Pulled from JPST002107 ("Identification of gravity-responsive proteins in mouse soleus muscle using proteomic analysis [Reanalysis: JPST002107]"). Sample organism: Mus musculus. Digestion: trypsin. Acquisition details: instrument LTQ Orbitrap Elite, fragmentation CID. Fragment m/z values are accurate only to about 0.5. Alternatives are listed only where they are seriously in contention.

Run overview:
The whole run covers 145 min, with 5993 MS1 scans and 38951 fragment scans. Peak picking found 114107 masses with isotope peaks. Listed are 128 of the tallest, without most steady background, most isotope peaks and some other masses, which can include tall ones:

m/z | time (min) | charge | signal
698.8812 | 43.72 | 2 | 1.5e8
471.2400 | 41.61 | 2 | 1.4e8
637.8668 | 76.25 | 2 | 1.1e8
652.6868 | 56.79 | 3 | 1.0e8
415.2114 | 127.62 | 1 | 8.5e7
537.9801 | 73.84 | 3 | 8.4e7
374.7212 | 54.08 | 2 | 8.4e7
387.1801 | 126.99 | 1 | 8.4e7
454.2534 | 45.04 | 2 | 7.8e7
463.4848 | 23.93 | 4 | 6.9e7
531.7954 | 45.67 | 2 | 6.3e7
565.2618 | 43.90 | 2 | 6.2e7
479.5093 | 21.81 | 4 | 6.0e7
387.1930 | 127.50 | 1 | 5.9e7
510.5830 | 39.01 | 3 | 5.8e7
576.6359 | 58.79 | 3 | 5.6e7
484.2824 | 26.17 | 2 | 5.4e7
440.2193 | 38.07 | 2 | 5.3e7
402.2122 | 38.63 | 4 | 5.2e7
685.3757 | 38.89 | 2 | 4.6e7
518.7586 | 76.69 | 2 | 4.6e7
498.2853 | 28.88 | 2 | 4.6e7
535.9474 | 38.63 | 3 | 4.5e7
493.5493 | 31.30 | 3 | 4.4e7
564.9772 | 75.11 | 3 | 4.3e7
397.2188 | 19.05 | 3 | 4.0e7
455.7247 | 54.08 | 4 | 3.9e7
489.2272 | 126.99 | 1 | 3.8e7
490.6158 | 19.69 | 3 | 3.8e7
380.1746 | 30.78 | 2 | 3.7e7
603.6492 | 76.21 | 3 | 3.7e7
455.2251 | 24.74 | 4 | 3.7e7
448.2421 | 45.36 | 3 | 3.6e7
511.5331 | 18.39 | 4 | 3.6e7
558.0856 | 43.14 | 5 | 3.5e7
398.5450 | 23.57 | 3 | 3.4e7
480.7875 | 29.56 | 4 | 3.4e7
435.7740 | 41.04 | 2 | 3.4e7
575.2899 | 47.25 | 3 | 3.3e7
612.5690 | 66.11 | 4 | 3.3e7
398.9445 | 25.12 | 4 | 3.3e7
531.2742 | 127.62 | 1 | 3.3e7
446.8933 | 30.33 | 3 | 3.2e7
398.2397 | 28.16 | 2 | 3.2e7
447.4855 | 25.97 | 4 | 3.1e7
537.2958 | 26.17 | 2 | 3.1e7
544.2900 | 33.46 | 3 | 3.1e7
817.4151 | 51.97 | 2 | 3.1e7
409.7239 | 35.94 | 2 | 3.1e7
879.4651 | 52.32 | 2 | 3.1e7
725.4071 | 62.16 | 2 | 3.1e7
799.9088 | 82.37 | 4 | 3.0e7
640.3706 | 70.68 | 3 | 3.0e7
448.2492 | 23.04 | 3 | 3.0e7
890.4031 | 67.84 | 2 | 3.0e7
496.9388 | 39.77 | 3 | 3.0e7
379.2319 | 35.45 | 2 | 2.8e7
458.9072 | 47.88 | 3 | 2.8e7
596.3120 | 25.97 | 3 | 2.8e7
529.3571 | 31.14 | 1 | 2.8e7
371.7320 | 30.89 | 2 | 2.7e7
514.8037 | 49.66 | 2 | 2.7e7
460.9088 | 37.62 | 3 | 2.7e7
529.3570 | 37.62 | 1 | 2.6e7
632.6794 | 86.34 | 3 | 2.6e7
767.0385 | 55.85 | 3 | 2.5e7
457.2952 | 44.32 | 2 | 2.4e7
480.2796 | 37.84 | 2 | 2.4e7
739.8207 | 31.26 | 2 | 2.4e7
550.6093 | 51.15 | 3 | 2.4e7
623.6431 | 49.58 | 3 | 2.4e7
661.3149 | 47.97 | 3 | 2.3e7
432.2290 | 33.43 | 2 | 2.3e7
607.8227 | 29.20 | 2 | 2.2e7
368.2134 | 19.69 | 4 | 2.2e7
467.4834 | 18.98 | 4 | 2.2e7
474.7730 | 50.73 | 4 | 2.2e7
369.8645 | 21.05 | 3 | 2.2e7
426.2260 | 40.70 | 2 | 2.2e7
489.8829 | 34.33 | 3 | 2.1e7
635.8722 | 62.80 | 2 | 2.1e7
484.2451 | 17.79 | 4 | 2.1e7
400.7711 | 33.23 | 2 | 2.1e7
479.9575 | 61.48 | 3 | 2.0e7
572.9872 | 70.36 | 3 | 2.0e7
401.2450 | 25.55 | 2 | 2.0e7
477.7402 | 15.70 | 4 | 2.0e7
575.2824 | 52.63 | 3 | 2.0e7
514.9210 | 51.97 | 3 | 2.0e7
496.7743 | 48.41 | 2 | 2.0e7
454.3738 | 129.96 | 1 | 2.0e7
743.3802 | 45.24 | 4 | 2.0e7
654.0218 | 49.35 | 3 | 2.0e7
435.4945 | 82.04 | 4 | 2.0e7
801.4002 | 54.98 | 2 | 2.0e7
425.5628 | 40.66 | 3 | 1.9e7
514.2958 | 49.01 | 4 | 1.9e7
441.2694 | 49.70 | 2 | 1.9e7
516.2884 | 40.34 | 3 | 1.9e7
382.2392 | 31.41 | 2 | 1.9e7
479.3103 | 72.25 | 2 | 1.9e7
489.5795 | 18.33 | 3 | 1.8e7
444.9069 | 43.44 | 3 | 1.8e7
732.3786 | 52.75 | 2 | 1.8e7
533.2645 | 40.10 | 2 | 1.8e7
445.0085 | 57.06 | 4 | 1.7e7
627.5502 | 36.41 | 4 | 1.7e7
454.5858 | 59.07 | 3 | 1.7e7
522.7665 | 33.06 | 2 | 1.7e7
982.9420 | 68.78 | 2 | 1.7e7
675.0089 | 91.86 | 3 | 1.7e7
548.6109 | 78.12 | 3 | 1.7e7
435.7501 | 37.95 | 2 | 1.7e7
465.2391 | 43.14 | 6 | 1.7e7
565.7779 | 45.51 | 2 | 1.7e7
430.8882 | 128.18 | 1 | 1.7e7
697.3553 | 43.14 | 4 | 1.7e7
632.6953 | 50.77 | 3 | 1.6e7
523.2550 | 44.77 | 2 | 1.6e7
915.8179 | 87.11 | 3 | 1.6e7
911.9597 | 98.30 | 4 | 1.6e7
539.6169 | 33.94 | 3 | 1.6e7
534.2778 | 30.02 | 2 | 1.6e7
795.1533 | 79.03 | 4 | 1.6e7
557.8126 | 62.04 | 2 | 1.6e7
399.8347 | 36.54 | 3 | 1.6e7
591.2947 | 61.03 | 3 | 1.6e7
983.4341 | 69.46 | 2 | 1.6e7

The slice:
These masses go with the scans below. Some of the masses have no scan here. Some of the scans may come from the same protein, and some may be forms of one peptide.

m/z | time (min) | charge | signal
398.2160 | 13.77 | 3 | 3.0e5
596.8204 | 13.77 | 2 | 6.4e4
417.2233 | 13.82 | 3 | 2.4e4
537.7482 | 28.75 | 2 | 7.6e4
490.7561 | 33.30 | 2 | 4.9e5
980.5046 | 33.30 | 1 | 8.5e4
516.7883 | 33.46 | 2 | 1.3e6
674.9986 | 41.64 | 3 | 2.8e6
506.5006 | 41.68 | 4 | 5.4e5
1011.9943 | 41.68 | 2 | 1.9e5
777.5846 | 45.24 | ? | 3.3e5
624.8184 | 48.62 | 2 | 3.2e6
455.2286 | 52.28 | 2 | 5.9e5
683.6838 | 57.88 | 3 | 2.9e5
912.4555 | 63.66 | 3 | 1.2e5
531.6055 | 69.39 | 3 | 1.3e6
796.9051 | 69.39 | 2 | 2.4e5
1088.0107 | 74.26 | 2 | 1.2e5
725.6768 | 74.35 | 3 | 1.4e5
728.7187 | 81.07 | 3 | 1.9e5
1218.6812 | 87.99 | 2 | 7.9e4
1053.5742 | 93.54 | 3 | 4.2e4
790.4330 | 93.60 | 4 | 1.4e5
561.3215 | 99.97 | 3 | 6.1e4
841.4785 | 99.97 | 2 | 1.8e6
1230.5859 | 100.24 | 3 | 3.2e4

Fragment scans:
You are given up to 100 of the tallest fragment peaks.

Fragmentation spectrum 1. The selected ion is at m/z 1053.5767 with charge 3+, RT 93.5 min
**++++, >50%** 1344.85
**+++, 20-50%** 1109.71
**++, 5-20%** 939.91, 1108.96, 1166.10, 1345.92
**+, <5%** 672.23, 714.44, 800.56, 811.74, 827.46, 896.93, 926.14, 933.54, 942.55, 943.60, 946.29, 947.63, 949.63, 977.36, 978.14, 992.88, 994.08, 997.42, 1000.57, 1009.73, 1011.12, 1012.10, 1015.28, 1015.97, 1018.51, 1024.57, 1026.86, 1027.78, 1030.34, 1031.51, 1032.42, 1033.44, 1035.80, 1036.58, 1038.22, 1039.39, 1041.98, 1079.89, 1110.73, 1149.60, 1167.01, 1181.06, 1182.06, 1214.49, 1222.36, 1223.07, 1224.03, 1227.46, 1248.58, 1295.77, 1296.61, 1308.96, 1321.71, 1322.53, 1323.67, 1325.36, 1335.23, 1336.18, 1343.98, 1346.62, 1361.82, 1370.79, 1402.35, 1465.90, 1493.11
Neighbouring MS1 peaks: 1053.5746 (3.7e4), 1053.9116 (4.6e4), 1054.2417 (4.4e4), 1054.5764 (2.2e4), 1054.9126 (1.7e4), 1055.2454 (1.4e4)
Ions assigned:
mz,ion
942.55,b8
943.60,b8 M+1
1039.39,b9
1108.96,y21++
1166.10,y22++
1222.36,y23++
1295.77,y24++
Assignment: DLDKPFLLPVESVYSIPGRGTVVTGTLER
Certainty: probable, 90%
Protein: Elongation factor Tu, mitochondrial (Tufm, Q8BFR5)

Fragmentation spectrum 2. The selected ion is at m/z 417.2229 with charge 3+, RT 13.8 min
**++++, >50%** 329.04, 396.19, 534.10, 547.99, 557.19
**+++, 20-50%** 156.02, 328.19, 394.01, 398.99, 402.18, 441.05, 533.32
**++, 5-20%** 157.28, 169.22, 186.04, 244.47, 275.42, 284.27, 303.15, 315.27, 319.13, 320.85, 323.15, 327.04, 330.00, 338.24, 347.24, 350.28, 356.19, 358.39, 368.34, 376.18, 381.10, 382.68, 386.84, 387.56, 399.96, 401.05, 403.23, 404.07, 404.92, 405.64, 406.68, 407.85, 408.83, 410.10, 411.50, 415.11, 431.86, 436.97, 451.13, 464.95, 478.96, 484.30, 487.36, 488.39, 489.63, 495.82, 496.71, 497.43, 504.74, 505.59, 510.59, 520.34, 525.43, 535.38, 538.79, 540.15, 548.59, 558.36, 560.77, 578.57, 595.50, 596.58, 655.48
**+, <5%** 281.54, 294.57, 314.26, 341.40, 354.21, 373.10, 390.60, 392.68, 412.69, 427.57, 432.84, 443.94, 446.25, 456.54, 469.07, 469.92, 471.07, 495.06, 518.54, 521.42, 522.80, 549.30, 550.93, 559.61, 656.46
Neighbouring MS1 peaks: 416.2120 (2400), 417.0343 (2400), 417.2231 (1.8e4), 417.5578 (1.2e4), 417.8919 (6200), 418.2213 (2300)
Ions assigned:
mz,ion
328.19,y6++
350.28,y3
441.05,y9++
451.13,b9++
487.36,y4
488.39,y4 M+1
547.99,b11++
558.36,y5
595.50,b6
655.48,y6
656.46,y6 M+1
Assignment: [+57.0215]-ALKGPAPAHGHH
Certainty: uncertain, 50%
Runners-up: ALK[+57.0215]GPAPAHGHH (outside chance, 20%)
Too few site-determining ions to place the modification firmly.
Protein: ATP synthase F(0) complex subunit j, mitochondrial (Atp5mj, P56379), if the peptide is right

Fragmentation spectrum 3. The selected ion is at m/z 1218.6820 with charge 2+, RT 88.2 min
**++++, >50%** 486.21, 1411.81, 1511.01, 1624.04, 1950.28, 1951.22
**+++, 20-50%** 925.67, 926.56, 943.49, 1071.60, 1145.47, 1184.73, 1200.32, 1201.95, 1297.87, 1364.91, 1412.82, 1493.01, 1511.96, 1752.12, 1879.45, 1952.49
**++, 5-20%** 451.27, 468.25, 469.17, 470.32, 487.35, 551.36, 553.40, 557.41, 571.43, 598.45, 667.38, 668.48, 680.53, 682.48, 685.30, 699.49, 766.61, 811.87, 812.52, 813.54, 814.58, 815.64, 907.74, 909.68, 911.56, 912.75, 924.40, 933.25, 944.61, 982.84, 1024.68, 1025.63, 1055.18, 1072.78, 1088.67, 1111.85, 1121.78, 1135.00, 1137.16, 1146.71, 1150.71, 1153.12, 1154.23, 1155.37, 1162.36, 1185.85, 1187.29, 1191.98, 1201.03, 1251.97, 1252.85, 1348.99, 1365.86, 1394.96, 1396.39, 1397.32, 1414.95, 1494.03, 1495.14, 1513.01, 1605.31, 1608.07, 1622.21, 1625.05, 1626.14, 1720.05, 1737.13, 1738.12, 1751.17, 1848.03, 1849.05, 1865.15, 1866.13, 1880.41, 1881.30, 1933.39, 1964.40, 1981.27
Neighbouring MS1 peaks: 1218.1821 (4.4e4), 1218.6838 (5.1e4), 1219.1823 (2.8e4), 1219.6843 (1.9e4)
Ions assigned:
mz,ion
486.21,y4
487.35,y4 M+1
557.41,y5
667.38,y6-H2O
668.48,y6-NH3
682.48,b6-H2O
685.30,y6
812.52,y14++
813.54,b7
814.58,y7
909.68,b8-NH3
924.40,y16-H2O++
926.56,b8
933.25,y16++
943.49,y8
944.61,y8 M+1
1071.60,y9
1072.78,y9 M+1
1088.67,b19++
1121.78,b10-H2O
1184.73,y10
1185.85,y10 M+1
1297.87,y11
1348.99,b12-NH3
1411.81,y12
1412.82,y12 M+1
1493.01,y13-H2O
1511.01,y13
1511.96,y13 M+1
1624.04,y14
1625.05,y14 M+1
1720.05,y15-NH3
1737.13,y15
1738.12,y15 M+1
1752.12,b15
1848.03,y16-NH3
1849.05,y16-NH3 M+1
1865.15,y16
1866.13,y16 M+1
Assignment: [+43.0058]-ATLKDQLIVNLLKEEQAPQNK
Certainty: favoured, 75%
Runners-up: ATLK[+43.0058]DQLIVNLLKEEQAPQNK (outside chance, 10%)
Too few site-determining ions to place the modification firmly.
Protein: L-lactate dehydrogenase A chain (Ldha, P06151)

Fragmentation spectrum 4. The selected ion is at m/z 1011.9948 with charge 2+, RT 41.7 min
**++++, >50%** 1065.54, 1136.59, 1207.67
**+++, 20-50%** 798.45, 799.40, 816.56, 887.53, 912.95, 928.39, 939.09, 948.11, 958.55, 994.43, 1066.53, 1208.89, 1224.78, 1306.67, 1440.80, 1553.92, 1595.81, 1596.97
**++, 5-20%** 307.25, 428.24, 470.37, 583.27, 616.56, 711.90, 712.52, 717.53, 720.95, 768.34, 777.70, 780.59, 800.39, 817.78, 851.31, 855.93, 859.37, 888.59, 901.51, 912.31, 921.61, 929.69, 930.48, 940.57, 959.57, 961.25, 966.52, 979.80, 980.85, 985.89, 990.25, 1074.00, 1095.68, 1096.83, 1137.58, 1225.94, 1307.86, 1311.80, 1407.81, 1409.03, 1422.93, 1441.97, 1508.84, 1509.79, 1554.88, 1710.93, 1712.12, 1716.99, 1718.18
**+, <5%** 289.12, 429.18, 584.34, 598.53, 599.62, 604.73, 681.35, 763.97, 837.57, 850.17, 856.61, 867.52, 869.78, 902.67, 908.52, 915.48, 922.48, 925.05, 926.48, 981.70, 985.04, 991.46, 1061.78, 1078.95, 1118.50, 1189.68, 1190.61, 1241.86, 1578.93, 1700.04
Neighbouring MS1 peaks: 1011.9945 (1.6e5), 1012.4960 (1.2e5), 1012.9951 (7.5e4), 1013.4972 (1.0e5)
Ions assigned:
mz,ion
289.12,y2-H2O
307.25,y2
428.24,b4
429.18,b4 M+1
470.37,y3
583.27,y4
584.34,y4 M+1
598.53,b6-H2O
712.52,y5
717.53,b7
720.95,b14++
777.70,b15++
798.45,b8-H2O or y14++
799.40,y6
800.39,y6 M+1
816.56,b8
855.93,y15++
887.53,b9
888.59,b9 M+1
928.39,y7
939.09,b17++ or y17-H2O++
940.57,b10-H2O
948.11,y17++
958.55,b10
959.57,b10 M+1
1065.54,y8
1066.53,y8 M+1
1095.68,b11
1096.83,b11 M+1
1118.50,y9-H2O
1136.59,y9
1137.58,y9 M+1
1189.68,y10-H2O
1207.67,y10
1224.78,b12
1225.94,b12 M+1
1306.67,y11
1307.86,y11 M+1
1311.80,b13
1407.81,y12
1440.80,b14
1441.97,b14 M+1
1508.84,y13
1509.79,y13 M+1
1553.92,b15
1554.88,b15 M+1
1595.81,y14
1596.97,y14 M+1
1700.04,b16-NH3
1710.93,y15
1712.12,y15 M+1
1716.99,b16
1718.18,b16 M+1
Assignment: KALDSTTVAAHESEIYC[+57.0215]K
Certainty: secure, 99%
Protein: Cysteine and glycine-rich protein 3 (Csrp3, P50462)

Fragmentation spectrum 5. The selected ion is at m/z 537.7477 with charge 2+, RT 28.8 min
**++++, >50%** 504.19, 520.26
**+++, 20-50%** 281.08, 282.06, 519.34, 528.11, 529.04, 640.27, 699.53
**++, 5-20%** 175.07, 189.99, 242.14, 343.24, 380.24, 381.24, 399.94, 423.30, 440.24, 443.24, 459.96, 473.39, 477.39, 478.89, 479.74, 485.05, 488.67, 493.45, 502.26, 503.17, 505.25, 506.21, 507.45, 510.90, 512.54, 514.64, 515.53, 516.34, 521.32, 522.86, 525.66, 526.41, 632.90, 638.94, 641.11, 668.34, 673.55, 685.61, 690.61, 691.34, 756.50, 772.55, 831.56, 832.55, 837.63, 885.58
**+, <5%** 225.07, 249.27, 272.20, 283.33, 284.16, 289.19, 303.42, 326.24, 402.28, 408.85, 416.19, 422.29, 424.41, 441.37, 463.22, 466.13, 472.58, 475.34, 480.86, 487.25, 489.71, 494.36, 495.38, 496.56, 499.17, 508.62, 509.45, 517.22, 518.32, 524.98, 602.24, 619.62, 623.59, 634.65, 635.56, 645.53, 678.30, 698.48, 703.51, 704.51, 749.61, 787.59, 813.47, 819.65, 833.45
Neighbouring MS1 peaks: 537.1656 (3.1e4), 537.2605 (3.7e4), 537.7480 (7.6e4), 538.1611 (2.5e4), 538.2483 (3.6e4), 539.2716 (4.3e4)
Ions assigned:
mz,ion
175.07,y1
189.99,b1
402.28,y3
443.24,y8++
473.39,y4
699.53,y6
756.50,y7
885.58,y8
Assignment: [+42.0106]-M[+15.9949]EGPEAVQR
Certainty: probable, 90%
Protein: Ankyrin repeat domain-containing protein 2 (Ankrd2, Q9WV06)

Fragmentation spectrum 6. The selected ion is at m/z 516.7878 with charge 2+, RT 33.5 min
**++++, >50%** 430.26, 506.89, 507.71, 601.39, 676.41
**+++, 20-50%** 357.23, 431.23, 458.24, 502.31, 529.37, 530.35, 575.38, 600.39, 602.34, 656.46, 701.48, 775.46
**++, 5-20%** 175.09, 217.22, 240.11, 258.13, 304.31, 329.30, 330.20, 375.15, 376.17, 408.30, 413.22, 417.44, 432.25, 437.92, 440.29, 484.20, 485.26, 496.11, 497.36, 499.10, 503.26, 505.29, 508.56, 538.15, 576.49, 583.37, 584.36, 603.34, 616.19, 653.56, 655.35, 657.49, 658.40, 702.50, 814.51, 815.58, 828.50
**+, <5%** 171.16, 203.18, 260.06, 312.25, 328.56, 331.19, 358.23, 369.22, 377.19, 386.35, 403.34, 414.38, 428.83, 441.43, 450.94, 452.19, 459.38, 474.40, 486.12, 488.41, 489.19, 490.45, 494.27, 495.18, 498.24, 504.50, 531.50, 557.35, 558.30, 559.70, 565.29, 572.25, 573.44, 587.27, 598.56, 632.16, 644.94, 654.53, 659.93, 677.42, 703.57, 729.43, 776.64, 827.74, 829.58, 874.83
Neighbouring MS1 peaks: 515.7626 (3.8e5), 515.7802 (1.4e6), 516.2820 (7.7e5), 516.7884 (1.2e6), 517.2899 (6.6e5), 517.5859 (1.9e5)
Ions assigned:
mz,ion
175.09,y1
240.11,b3-H2O
258.13,b3
304.31,y2
329.30,a4
357.23,b4
358.23,b4 M+1
437.92,y8++
440.29,b5-H2O
441.43,b5-H2O M+1
458.24,b5
459.38,b5 M+1
497.36,b6-H2O
507.71,parent-H2O++
557.35,y5-H2O
575.38,y5
576.49,y5 M+1
676.41,y6
677.42,y6 M+1
701.48,a8
729.43,b8
775.46,y7
776.64,y7 M+1
Assignment: GTVVTGTLER
Certainty: secure, 99%
Protein: Elongation factor Tu, mitochondrial (Tufm, Q8BFR5)

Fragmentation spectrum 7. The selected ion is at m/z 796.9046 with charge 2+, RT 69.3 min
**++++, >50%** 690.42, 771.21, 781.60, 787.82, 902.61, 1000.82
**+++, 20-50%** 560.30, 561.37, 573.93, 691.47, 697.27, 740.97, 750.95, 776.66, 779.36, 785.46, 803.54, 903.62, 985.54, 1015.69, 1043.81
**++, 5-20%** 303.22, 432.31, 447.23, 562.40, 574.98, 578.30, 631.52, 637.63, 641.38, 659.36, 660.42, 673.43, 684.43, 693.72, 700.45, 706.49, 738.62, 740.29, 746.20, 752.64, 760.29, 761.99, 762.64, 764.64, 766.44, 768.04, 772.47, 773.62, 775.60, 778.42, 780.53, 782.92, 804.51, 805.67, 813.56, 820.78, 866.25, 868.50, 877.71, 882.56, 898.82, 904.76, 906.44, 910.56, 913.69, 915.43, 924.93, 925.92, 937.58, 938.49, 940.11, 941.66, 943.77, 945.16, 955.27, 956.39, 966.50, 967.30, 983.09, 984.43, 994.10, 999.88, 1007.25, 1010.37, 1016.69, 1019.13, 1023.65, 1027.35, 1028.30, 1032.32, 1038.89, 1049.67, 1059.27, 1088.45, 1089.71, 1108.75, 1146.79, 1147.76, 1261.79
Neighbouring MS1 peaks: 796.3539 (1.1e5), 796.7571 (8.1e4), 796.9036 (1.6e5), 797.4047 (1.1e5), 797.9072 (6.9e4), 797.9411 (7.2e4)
Ions assigned:
mz,ion
303.22,y2
432.31,y3
447.23,b4
560.30,b5-H2O
561.37,y4
562.40,y4 M+1
573.93,y9++
578.30,b5
631.52,y10++
673.43,b6-H2O or y5-NH3
690.42,y5
697.27,y11++
772.47,b7-H2O
787.82,parent-H2O++
803.54,y6
804.51,y6 M+1
902.61,y7
1015.69,y8
1016.69,y8 M+1
1146.79,y9
1147.76,y9 M+1
1261.79,y10
Assignment: LSMDMLVLEEEKR
Certainty: secure, 99%
Protein: Ankyrin repeat domain-containing protein 2 (Ankrd2, Q9WV06)

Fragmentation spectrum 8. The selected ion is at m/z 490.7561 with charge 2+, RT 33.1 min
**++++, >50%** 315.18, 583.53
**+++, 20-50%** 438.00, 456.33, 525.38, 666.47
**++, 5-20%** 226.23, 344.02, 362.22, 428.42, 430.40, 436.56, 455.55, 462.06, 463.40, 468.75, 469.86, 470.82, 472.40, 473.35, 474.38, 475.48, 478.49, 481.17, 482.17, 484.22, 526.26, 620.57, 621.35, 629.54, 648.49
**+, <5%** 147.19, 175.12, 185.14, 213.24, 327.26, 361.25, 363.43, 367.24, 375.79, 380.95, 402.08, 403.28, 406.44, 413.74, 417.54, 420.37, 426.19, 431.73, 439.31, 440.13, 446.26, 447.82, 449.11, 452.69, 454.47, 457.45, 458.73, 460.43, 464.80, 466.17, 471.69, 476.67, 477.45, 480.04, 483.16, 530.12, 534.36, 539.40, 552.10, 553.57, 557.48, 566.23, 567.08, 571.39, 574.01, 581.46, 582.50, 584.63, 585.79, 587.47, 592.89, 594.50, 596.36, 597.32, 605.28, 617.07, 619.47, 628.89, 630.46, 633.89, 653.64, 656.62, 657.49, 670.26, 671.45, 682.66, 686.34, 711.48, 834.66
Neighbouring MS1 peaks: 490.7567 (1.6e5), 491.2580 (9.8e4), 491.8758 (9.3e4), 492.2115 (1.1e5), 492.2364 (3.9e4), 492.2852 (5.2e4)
Ions assigned:
mz,ion
147.19,y1
213.24,b2-H2O
315.18,y3
439.31,b4-NH3
456.33,b4
457.45,b4 M+1
525.38,y5
526.26,y5 M+1
648.49,b6-H2O
666.47,b6
Assignment: ETPQPIPAQ
Certainty: secure, 99%
Protein: Ankyrin repeat domain-containing protein 2 (Ankrd2, Q9WV06)

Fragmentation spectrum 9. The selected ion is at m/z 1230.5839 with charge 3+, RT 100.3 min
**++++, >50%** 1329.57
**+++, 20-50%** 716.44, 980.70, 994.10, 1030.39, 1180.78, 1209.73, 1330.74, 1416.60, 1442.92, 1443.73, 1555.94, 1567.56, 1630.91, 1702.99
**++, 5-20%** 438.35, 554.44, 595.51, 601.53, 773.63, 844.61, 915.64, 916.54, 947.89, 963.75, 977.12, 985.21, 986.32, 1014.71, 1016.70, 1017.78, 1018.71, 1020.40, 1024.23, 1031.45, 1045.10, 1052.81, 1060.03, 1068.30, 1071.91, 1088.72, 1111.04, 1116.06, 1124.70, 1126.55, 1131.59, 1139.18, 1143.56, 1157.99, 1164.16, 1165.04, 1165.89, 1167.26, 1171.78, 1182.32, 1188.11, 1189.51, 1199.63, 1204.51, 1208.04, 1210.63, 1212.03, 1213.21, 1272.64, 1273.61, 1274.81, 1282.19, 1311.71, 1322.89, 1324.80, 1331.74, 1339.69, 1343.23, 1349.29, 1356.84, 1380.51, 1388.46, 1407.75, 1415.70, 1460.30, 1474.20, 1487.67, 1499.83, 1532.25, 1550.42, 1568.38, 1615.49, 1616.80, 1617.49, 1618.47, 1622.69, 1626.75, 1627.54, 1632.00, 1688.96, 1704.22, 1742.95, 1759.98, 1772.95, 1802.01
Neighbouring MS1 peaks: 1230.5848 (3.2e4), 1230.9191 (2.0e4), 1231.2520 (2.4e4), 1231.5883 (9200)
Ions assigned:
mz,ion
438.35,y4
716.44,y6
844.61,y7
915.64,y8
994.10,b17++
1014.71,y9
1030.39,y18++
1068.30,b18++
1124.70,b19++
1126.55,y29+++ or y10-NH3
1143.56,y10
1164.16,y30+++
1209.73,b21++
1272.64,y11
1311.71,y12-H2O
1329.57,y12
1330.74,y12 M+1
1388.46,b24++
1442.92,y13
1499.83,b13-NH3
1555.94,y14
1567.56,y27++
1626.75,b28++
1688.96,y29++
1702.99,y15
1742.95,b15-H2O
1802.01,y16
Assignment: EAIN[+0.9840]QGMDEELERDEKVFLLGEEVAQYDGAYK
Certainty: favoured, 65%
Runners-up: EAINQGMDEELERDEKVFLLGEEVAQYDGAYK with an M+1 precursor (outside chance, 10%); EAINQ[+0.9840]GMDEELERDEKVFLLGEEVAQYDGAYK (outside chance, 10%)
Protein: Pyruvate dehydrogenase E1 component subunit beta, mitochondrial (Pdhb, Q9D051)

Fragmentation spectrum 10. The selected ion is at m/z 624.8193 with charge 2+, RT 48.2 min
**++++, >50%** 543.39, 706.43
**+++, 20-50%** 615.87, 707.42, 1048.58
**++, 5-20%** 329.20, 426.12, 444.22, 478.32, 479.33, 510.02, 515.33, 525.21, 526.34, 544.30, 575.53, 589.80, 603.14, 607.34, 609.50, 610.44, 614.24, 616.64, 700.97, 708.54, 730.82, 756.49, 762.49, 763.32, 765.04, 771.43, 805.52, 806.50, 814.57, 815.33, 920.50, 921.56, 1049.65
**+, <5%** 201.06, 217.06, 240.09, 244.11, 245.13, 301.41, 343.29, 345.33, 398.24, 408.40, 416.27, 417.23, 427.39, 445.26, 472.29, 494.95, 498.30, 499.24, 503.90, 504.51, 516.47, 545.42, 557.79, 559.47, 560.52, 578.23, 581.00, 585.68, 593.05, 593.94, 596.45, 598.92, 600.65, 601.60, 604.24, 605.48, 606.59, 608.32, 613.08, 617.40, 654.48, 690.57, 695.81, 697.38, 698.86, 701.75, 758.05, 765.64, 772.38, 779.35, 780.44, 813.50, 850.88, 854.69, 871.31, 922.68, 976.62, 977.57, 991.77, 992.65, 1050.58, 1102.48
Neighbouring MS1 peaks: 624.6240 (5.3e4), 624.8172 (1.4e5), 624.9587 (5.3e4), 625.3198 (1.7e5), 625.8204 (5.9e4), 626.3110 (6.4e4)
Ions assigned:
mz,ion
240.09,b3-H2O
329.20,b4
416.27,a5
426.12,b5-H2O
444.22,b5
445.26,b5 M+1
478.32,y4
479.33,y4 M+1
515.33,a6
525.21,y10++ or b6-H2O
543.39,b6
544.30,b6 M+1
575.53,y11++
609.50,y5
615.87,parent-H2O++
706.43,y6
707.42,y6 M+1
771.43,b8
772.38,b8 M+1
805.52,y7
806.50,y7 M+1
920.50,y8
921.56,y8 M+1
1048.58,y10
1049.65,y10 M+1
1102.48,b11
Assignment: VTGADVPMPYAK
Certainty: secure, 99%
Protein: Pyruvate dehydrogenase E1 component subunit beta, mitochondrial (Pdhb, Q9D051)

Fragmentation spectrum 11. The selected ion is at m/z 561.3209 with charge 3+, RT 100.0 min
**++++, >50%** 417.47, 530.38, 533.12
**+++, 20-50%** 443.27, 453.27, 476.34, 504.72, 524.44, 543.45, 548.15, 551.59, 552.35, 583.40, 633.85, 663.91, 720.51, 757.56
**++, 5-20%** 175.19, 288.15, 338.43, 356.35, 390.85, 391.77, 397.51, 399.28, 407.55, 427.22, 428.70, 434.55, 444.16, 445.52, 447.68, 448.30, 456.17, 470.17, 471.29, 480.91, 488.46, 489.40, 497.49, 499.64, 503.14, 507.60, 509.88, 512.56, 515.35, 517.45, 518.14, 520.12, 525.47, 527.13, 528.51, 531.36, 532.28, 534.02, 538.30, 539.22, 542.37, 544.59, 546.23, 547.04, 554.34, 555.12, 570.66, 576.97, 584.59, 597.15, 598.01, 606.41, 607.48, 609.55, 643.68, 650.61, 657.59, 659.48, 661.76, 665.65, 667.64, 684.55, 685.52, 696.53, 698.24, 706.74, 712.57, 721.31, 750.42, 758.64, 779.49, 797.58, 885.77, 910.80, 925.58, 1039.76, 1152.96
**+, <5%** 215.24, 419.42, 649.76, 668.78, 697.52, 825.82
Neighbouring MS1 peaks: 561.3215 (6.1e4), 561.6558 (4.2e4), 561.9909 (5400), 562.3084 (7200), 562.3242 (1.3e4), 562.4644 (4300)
Ions assigned:
mz,ion
175.19,y1
215.24,a2
288.15,y2
356.35,b3
399.28,b8++ or y3-H2O
417.47,y3
434.55,y7-H2O++
443.27,y7++ or a4
453.27,b4-H2O
471.29,b4
528.51,y9++
530.38,y4
531.36,y4 M+1
552.35,b5-H2O
576.97,b11++
606.41,y11++
633.85,b12++
643.68,y5
663.91,y12++
684.55,b7
685.52,b7 M+1
698.24,b13++
720.51,y13++
757.56,y6
758.64,y6 M+1
797.58,b8
885.77,y7
925.58,b9
1039.76,b10
Assignment: EIIDVGGIQNLIELR
Certainty: secure, 99%
Protein: Ankyrin repeat domain-containing protein 2 (Ankrd2, Q9WV06)

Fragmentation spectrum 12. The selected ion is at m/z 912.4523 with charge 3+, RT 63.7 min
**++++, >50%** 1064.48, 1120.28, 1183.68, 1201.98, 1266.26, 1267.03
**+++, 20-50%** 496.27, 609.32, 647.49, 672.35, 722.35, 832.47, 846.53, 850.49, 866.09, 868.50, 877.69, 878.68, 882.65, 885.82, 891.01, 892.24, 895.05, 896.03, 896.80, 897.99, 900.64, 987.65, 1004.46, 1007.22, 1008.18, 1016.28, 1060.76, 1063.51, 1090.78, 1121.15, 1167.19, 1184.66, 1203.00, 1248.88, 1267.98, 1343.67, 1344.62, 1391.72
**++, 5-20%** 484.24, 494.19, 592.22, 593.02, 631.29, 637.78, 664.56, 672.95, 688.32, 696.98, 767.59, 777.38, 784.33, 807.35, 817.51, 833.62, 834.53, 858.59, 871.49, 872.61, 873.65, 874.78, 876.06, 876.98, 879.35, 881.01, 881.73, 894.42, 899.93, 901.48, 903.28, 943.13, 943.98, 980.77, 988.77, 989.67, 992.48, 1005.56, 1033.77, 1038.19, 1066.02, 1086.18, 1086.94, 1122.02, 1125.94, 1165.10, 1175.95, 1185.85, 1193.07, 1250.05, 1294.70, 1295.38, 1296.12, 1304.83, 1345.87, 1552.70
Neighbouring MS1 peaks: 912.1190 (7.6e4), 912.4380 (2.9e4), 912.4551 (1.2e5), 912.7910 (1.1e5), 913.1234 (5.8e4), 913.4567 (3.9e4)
Ions assigned:
mz,ion
484.24,b4
496.27,y4
609.32,y5
631.29,b5
688.32,b6
722.35,y6
832.47,b8
850.49,y7
943.13,b17++ or y16-H2O++
980.77,y17++
987.65,y8
988.77,y8 M+1
1004.46,b10
1005.56,b10 M+1
1007.22,b18++
1063.51,b19++
1120.28,b20++
1183.68,y10
1184.66,y10 M+1
1201.98,b21++
1266.26,b22++
1294.70,b23++
1343.67,y11
1344.62,y11 M+1
1391.72,b13
Assignment: VREVFGSGTAC[+57.0215]QVC[+57.0215]PVHQILYEGK with an M+1 precursor
Certainty: probable, 90%
Protein: Branched-chain-amino-acid aminotransferase, mitochondrial (Bcat2, O35855)

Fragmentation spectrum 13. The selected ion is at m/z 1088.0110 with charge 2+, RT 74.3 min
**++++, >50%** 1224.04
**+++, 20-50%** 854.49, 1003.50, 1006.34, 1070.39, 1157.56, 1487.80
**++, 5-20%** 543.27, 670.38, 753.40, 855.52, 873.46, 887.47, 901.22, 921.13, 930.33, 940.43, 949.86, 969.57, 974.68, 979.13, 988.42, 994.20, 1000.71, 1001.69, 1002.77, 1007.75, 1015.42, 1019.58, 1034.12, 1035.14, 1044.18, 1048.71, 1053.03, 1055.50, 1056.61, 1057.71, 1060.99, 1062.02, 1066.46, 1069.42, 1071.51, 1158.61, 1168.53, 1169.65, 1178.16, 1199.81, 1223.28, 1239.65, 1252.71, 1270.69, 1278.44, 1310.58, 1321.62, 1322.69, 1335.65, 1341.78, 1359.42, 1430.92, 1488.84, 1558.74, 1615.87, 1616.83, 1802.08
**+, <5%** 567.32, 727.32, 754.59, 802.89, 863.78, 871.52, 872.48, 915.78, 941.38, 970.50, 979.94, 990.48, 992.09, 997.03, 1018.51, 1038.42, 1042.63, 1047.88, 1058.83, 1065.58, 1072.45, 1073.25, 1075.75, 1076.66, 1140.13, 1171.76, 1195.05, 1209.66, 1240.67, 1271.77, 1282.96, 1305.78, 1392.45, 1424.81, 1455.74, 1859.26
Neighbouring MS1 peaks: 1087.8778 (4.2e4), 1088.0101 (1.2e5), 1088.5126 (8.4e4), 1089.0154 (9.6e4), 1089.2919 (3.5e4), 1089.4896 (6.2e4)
Ions assigned:
mz,ion
543.27,b6-NH3
567.32,y5
670.38,b8-H2O
727.32,b9-H2O
753.40,y7
754.59,y7 M+1
854.49,y8
855.52,y8 M+1
872.48,y17++
887.47,b10-H2O
901.22,y18++
969.57,y9
970.50,y9 M+1
974.68,y19++
990.48,a11
994.20,y20-H2O++
1018.51,b11
1070.39,y10
1071.51,y10 M+1
1157.56,y11
1158.61,y11 M+1
1252.71,y12-H2O
1270.69,y12
1271.77,y12 M+1
1321.62,b14
1322.69,b14 M+1
1487.80,y14
1488.84,y14 M+1
1558.74,y15
1615.87,y16
1616.83,y16 M+1
Assignment: GIGFGQGAGC[+57.0215]LSTDTGEHLGLQ
Certainty: secure, 99%
Protein: Cysteine and glycine-rich protein 3 (Csrp3, P50462)

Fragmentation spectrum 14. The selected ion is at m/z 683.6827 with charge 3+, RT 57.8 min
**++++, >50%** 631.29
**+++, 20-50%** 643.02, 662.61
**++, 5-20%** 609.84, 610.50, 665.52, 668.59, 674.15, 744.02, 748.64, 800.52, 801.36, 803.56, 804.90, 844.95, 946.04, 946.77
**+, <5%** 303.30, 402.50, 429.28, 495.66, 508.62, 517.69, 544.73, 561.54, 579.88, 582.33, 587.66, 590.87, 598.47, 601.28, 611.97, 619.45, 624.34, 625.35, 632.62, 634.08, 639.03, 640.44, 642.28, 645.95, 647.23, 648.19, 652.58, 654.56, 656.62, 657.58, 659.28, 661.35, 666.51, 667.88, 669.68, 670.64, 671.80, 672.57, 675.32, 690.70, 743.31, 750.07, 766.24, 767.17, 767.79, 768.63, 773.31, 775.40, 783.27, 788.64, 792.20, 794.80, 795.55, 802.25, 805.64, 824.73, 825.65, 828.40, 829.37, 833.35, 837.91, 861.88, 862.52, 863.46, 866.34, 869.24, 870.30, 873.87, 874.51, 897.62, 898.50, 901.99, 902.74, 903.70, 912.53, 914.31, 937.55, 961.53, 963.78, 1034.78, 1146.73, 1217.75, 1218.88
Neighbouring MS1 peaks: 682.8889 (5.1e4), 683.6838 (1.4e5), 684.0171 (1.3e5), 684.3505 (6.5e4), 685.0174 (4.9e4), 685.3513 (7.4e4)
Ions assigned:
mz,ion
303.30,y2
631.29,y10++ or y16+++
800.52,b15-H2O++
803.56,y6
804.90,y13++
897.62,y15++
946.04,y16++
Assignment: SAPGKLSM[+15.9949]DMLVLEEEKR
Certainty: favoured, 70%
Runners-up: SAPGKLSMDM[+15.9949]LVLEEEKR (outside chance, 30%)
Too few site-determining ions to place the modification firmly.
Protein: Ankyrin repeat domain-containing protein 2 (Ankrd2, Q9WV06)

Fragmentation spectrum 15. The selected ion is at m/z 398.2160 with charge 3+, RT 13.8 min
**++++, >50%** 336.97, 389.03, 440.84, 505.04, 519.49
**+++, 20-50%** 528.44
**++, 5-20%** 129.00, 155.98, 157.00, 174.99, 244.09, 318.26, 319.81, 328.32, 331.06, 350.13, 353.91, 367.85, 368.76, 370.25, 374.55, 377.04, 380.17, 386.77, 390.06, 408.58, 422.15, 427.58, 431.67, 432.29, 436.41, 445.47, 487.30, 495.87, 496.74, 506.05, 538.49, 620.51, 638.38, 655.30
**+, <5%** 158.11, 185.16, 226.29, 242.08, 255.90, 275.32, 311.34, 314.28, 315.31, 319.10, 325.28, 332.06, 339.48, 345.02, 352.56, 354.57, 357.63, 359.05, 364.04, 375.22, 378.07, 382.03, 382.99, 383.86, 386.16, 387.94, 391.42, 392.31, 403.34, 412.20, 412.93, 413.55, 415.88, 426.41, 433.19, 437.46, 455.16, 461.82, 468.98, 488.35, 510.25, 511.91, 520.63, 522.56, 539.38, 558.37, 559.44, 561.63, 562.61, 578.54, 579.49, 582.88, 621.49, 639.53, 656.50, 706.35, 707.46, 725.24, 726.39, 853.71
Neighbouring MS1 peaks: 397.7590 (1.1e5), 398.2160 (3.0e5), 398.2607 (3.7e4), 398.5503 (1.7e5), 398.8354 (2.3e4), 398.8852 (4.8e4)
Ions assigned:
mz,ion
155.98,y1
185.16,b2
244.09,y4++
328.32,y6++
336.97,y10+++
350.13,y3
370.25,b4
374.55,y11+++
440.84,y9++
487.30,y4
488.35,y4 M+1
505.04,y10++
519.49,b11++
558.37,y5
655.30,y6
656.50,y6 M+1
Assignment: ALKGPAPAHGHH
Certainty: secure, 99%
Protein: ATP synthase F(0) complex subunit j, mitochondrial (Atp5mj, P56379)

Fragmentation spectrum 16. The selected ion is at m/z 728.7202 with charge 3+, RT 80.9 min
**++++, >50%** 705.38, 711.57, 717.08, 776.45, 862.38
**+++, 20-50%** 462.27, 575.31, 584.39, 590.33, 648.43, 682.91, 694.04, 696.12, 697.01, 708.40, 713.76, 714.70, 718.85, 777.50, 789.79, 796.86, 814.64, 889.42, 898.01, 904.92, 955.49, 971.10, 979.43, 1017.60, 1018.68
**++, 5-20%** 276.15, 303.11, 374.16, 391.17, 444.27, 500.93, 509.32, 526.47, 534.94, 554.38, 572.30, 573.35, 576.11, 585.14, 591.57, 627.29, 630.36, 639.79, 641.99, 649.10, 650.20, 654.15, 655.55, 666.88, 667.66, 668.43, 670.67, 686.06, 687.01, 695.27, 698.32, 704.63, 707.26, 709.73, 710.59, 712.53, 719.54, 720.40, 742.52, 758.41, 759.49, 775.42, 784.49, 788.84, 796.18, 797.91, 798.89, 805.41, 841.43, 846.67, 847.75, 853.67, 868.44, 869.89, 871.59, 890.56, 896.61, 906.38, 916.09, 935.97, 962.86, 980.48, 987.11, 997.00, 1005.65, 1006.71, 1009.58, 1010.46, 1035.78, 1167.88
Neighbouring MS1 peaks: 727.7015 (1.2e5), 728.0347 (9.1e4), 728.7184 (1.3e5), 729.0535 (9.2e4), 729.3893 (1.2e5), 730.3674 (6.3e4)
Ions assigned:
mz,ion
276.15,y2
374.16,y3-NH3
391.17,y3
444.27,y4-H2O
462.27,y4
534.94,b10++
572.30,y5-H2O
584.39,b11++
590.33,y5
648.43,b12++
696.12,b13-H2O++
705.38,b13++
758.41,y6-H2O
776.45,y6
777.50,y6 M+1
862.38,b15++
889.42,y7
890.56,y7 M+1
955.49,b9
1005.65,b18++
1017.60,y8
1018.68,y8 M+1
Assignment: [+57.0215]-NLAGKTPTDLVQLWQADTR
Certainty: outside chance, 30%
Runners-up: NLAGK[+57.0215]TPTDLVQLWQADTR (outside chance, 25%); NLAGKTPTD[+57.0215]LVQLWQADTR (outside chance, 15%)
Too few site-determining ions to place the modification firmly.
Protein: Ankyrin repeat domain-containing protein 2 (Ankrd2, Q9WV06), if the peptide is right

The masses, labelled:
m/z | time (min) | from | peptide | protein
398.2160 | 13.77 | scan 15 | ALKGPAPAHGHH | Atp5mj
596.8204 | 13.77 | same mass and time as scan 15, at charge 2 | ALKGPAPAHGHH | Atp5mj
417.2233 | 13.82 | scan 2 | [+57.0215]-ALKGPAPAHGHH (uncertain) | Atp5mj, if the peptide is right
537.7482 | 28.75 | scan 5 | [+42.0106]-M[+15.9949]EGPEAVQR | Ankrd2
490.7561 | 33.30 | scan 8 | ETPQPIPAQ | Ankrd2
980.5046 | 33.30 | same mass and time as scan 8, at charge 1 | ETPQPIPAQ | Ankrd2
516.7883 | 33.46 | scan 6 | GTVVTGTLER | Tufm
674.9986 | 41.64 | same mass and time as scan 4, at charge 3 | KALDSTTVAAHESEIYC[+57.0215]K | Csrp3
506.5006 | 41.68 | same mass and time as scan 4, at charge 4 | KALDSTTVAAHESEIYC[+57.0215]K | Csrp3
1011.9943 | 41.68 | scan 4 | KALDSTTVAAHESEIYC[+57.0215]K | Csrp3
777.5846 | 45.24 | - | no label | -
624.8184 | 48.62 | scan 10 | VTGADVPMPYAK | Pdhb
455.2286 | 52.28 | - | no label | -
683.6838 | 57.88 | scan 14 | SAPGKLSM[+15.9949]DMLVLEEEKR (site uncertain) | Ankrd2
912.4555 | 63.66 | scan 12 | VREVFGSGTAC[+57.0215]QVC[+57.0215]PVHQILYEGK with an M+1 precursor | Bcat2
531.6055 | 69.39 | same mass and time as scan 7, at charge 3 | LSMDMLVLEEEKR | Ankrd2
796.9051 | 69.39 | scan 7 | LSMDMLVLEEEKR | Ankrd2
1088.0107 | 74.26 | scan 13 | GIGFGQGAGC[+57.0215]LSTDTGEHLGLQ | Csrp3
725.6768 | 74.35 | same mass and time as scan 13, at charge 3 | GIGFGQGAGC[+57.0215]LSTDTGEHLGLQ | Csrp3
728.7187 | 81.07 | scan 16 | [+57.0215]-NLAGKTPTDLVQLWQADTR (only a guess) | Ankrd2, if the peptide is right
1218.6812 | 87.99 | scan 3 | [+43.0058]-ATLKDQLIVNLLKEEQAPQNK (site uncertain) | Ldha
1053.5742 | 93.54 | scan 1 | DLDKPFLLPVESVYSIPGRGTVVTGTLER | Tufm
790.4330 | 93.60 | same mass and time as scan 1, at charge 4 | DLDKPFLLPVESVYSIPGRGTVVTGTLER | Tufm
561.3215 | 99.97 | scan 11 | EIIDVGGIQNLIELR | Ankrd2
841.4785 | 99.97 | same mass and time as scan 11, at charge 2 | EIIDVGGIQNLIELR | Ankrd2
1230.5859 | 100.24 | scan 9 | EAIN[+0.9840]QGMDEELERDEKVFLLGEEVAQYDGAYK (modification uncertain) | Pdhb

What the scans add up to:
- Scans 1 and 6: 2 peptides of Elongation factor Tu, mitochondrial (Tufm, Q8BFR5). These scans cover residues 253-281 of its 452 residues.
- Scans 4 and 13: 2 peptides of Cysteine and glycine-rich protein 3 (Csrp3, P50462). These scans cover residues 42-59 and 70-91 of its 194 residues.
- Scans 5, 7, 8, 11 and 14: 5 peptides of Ankyrin repeat domain-containing protein 2 (Ankrd2, Q9WV06). These scans cover residues 1-9, 30-47, 74-88 and 320-328 of its 328 residues. Scan 16 may belong here too.
- Scans 9 and 10: 2 peptides of Pyruvate dehydrogenase E1 component subunit beta, mitochondrial (Pdhb, Q9D051). These scans cover residues 37-68 and 325-336 of its 359 residues.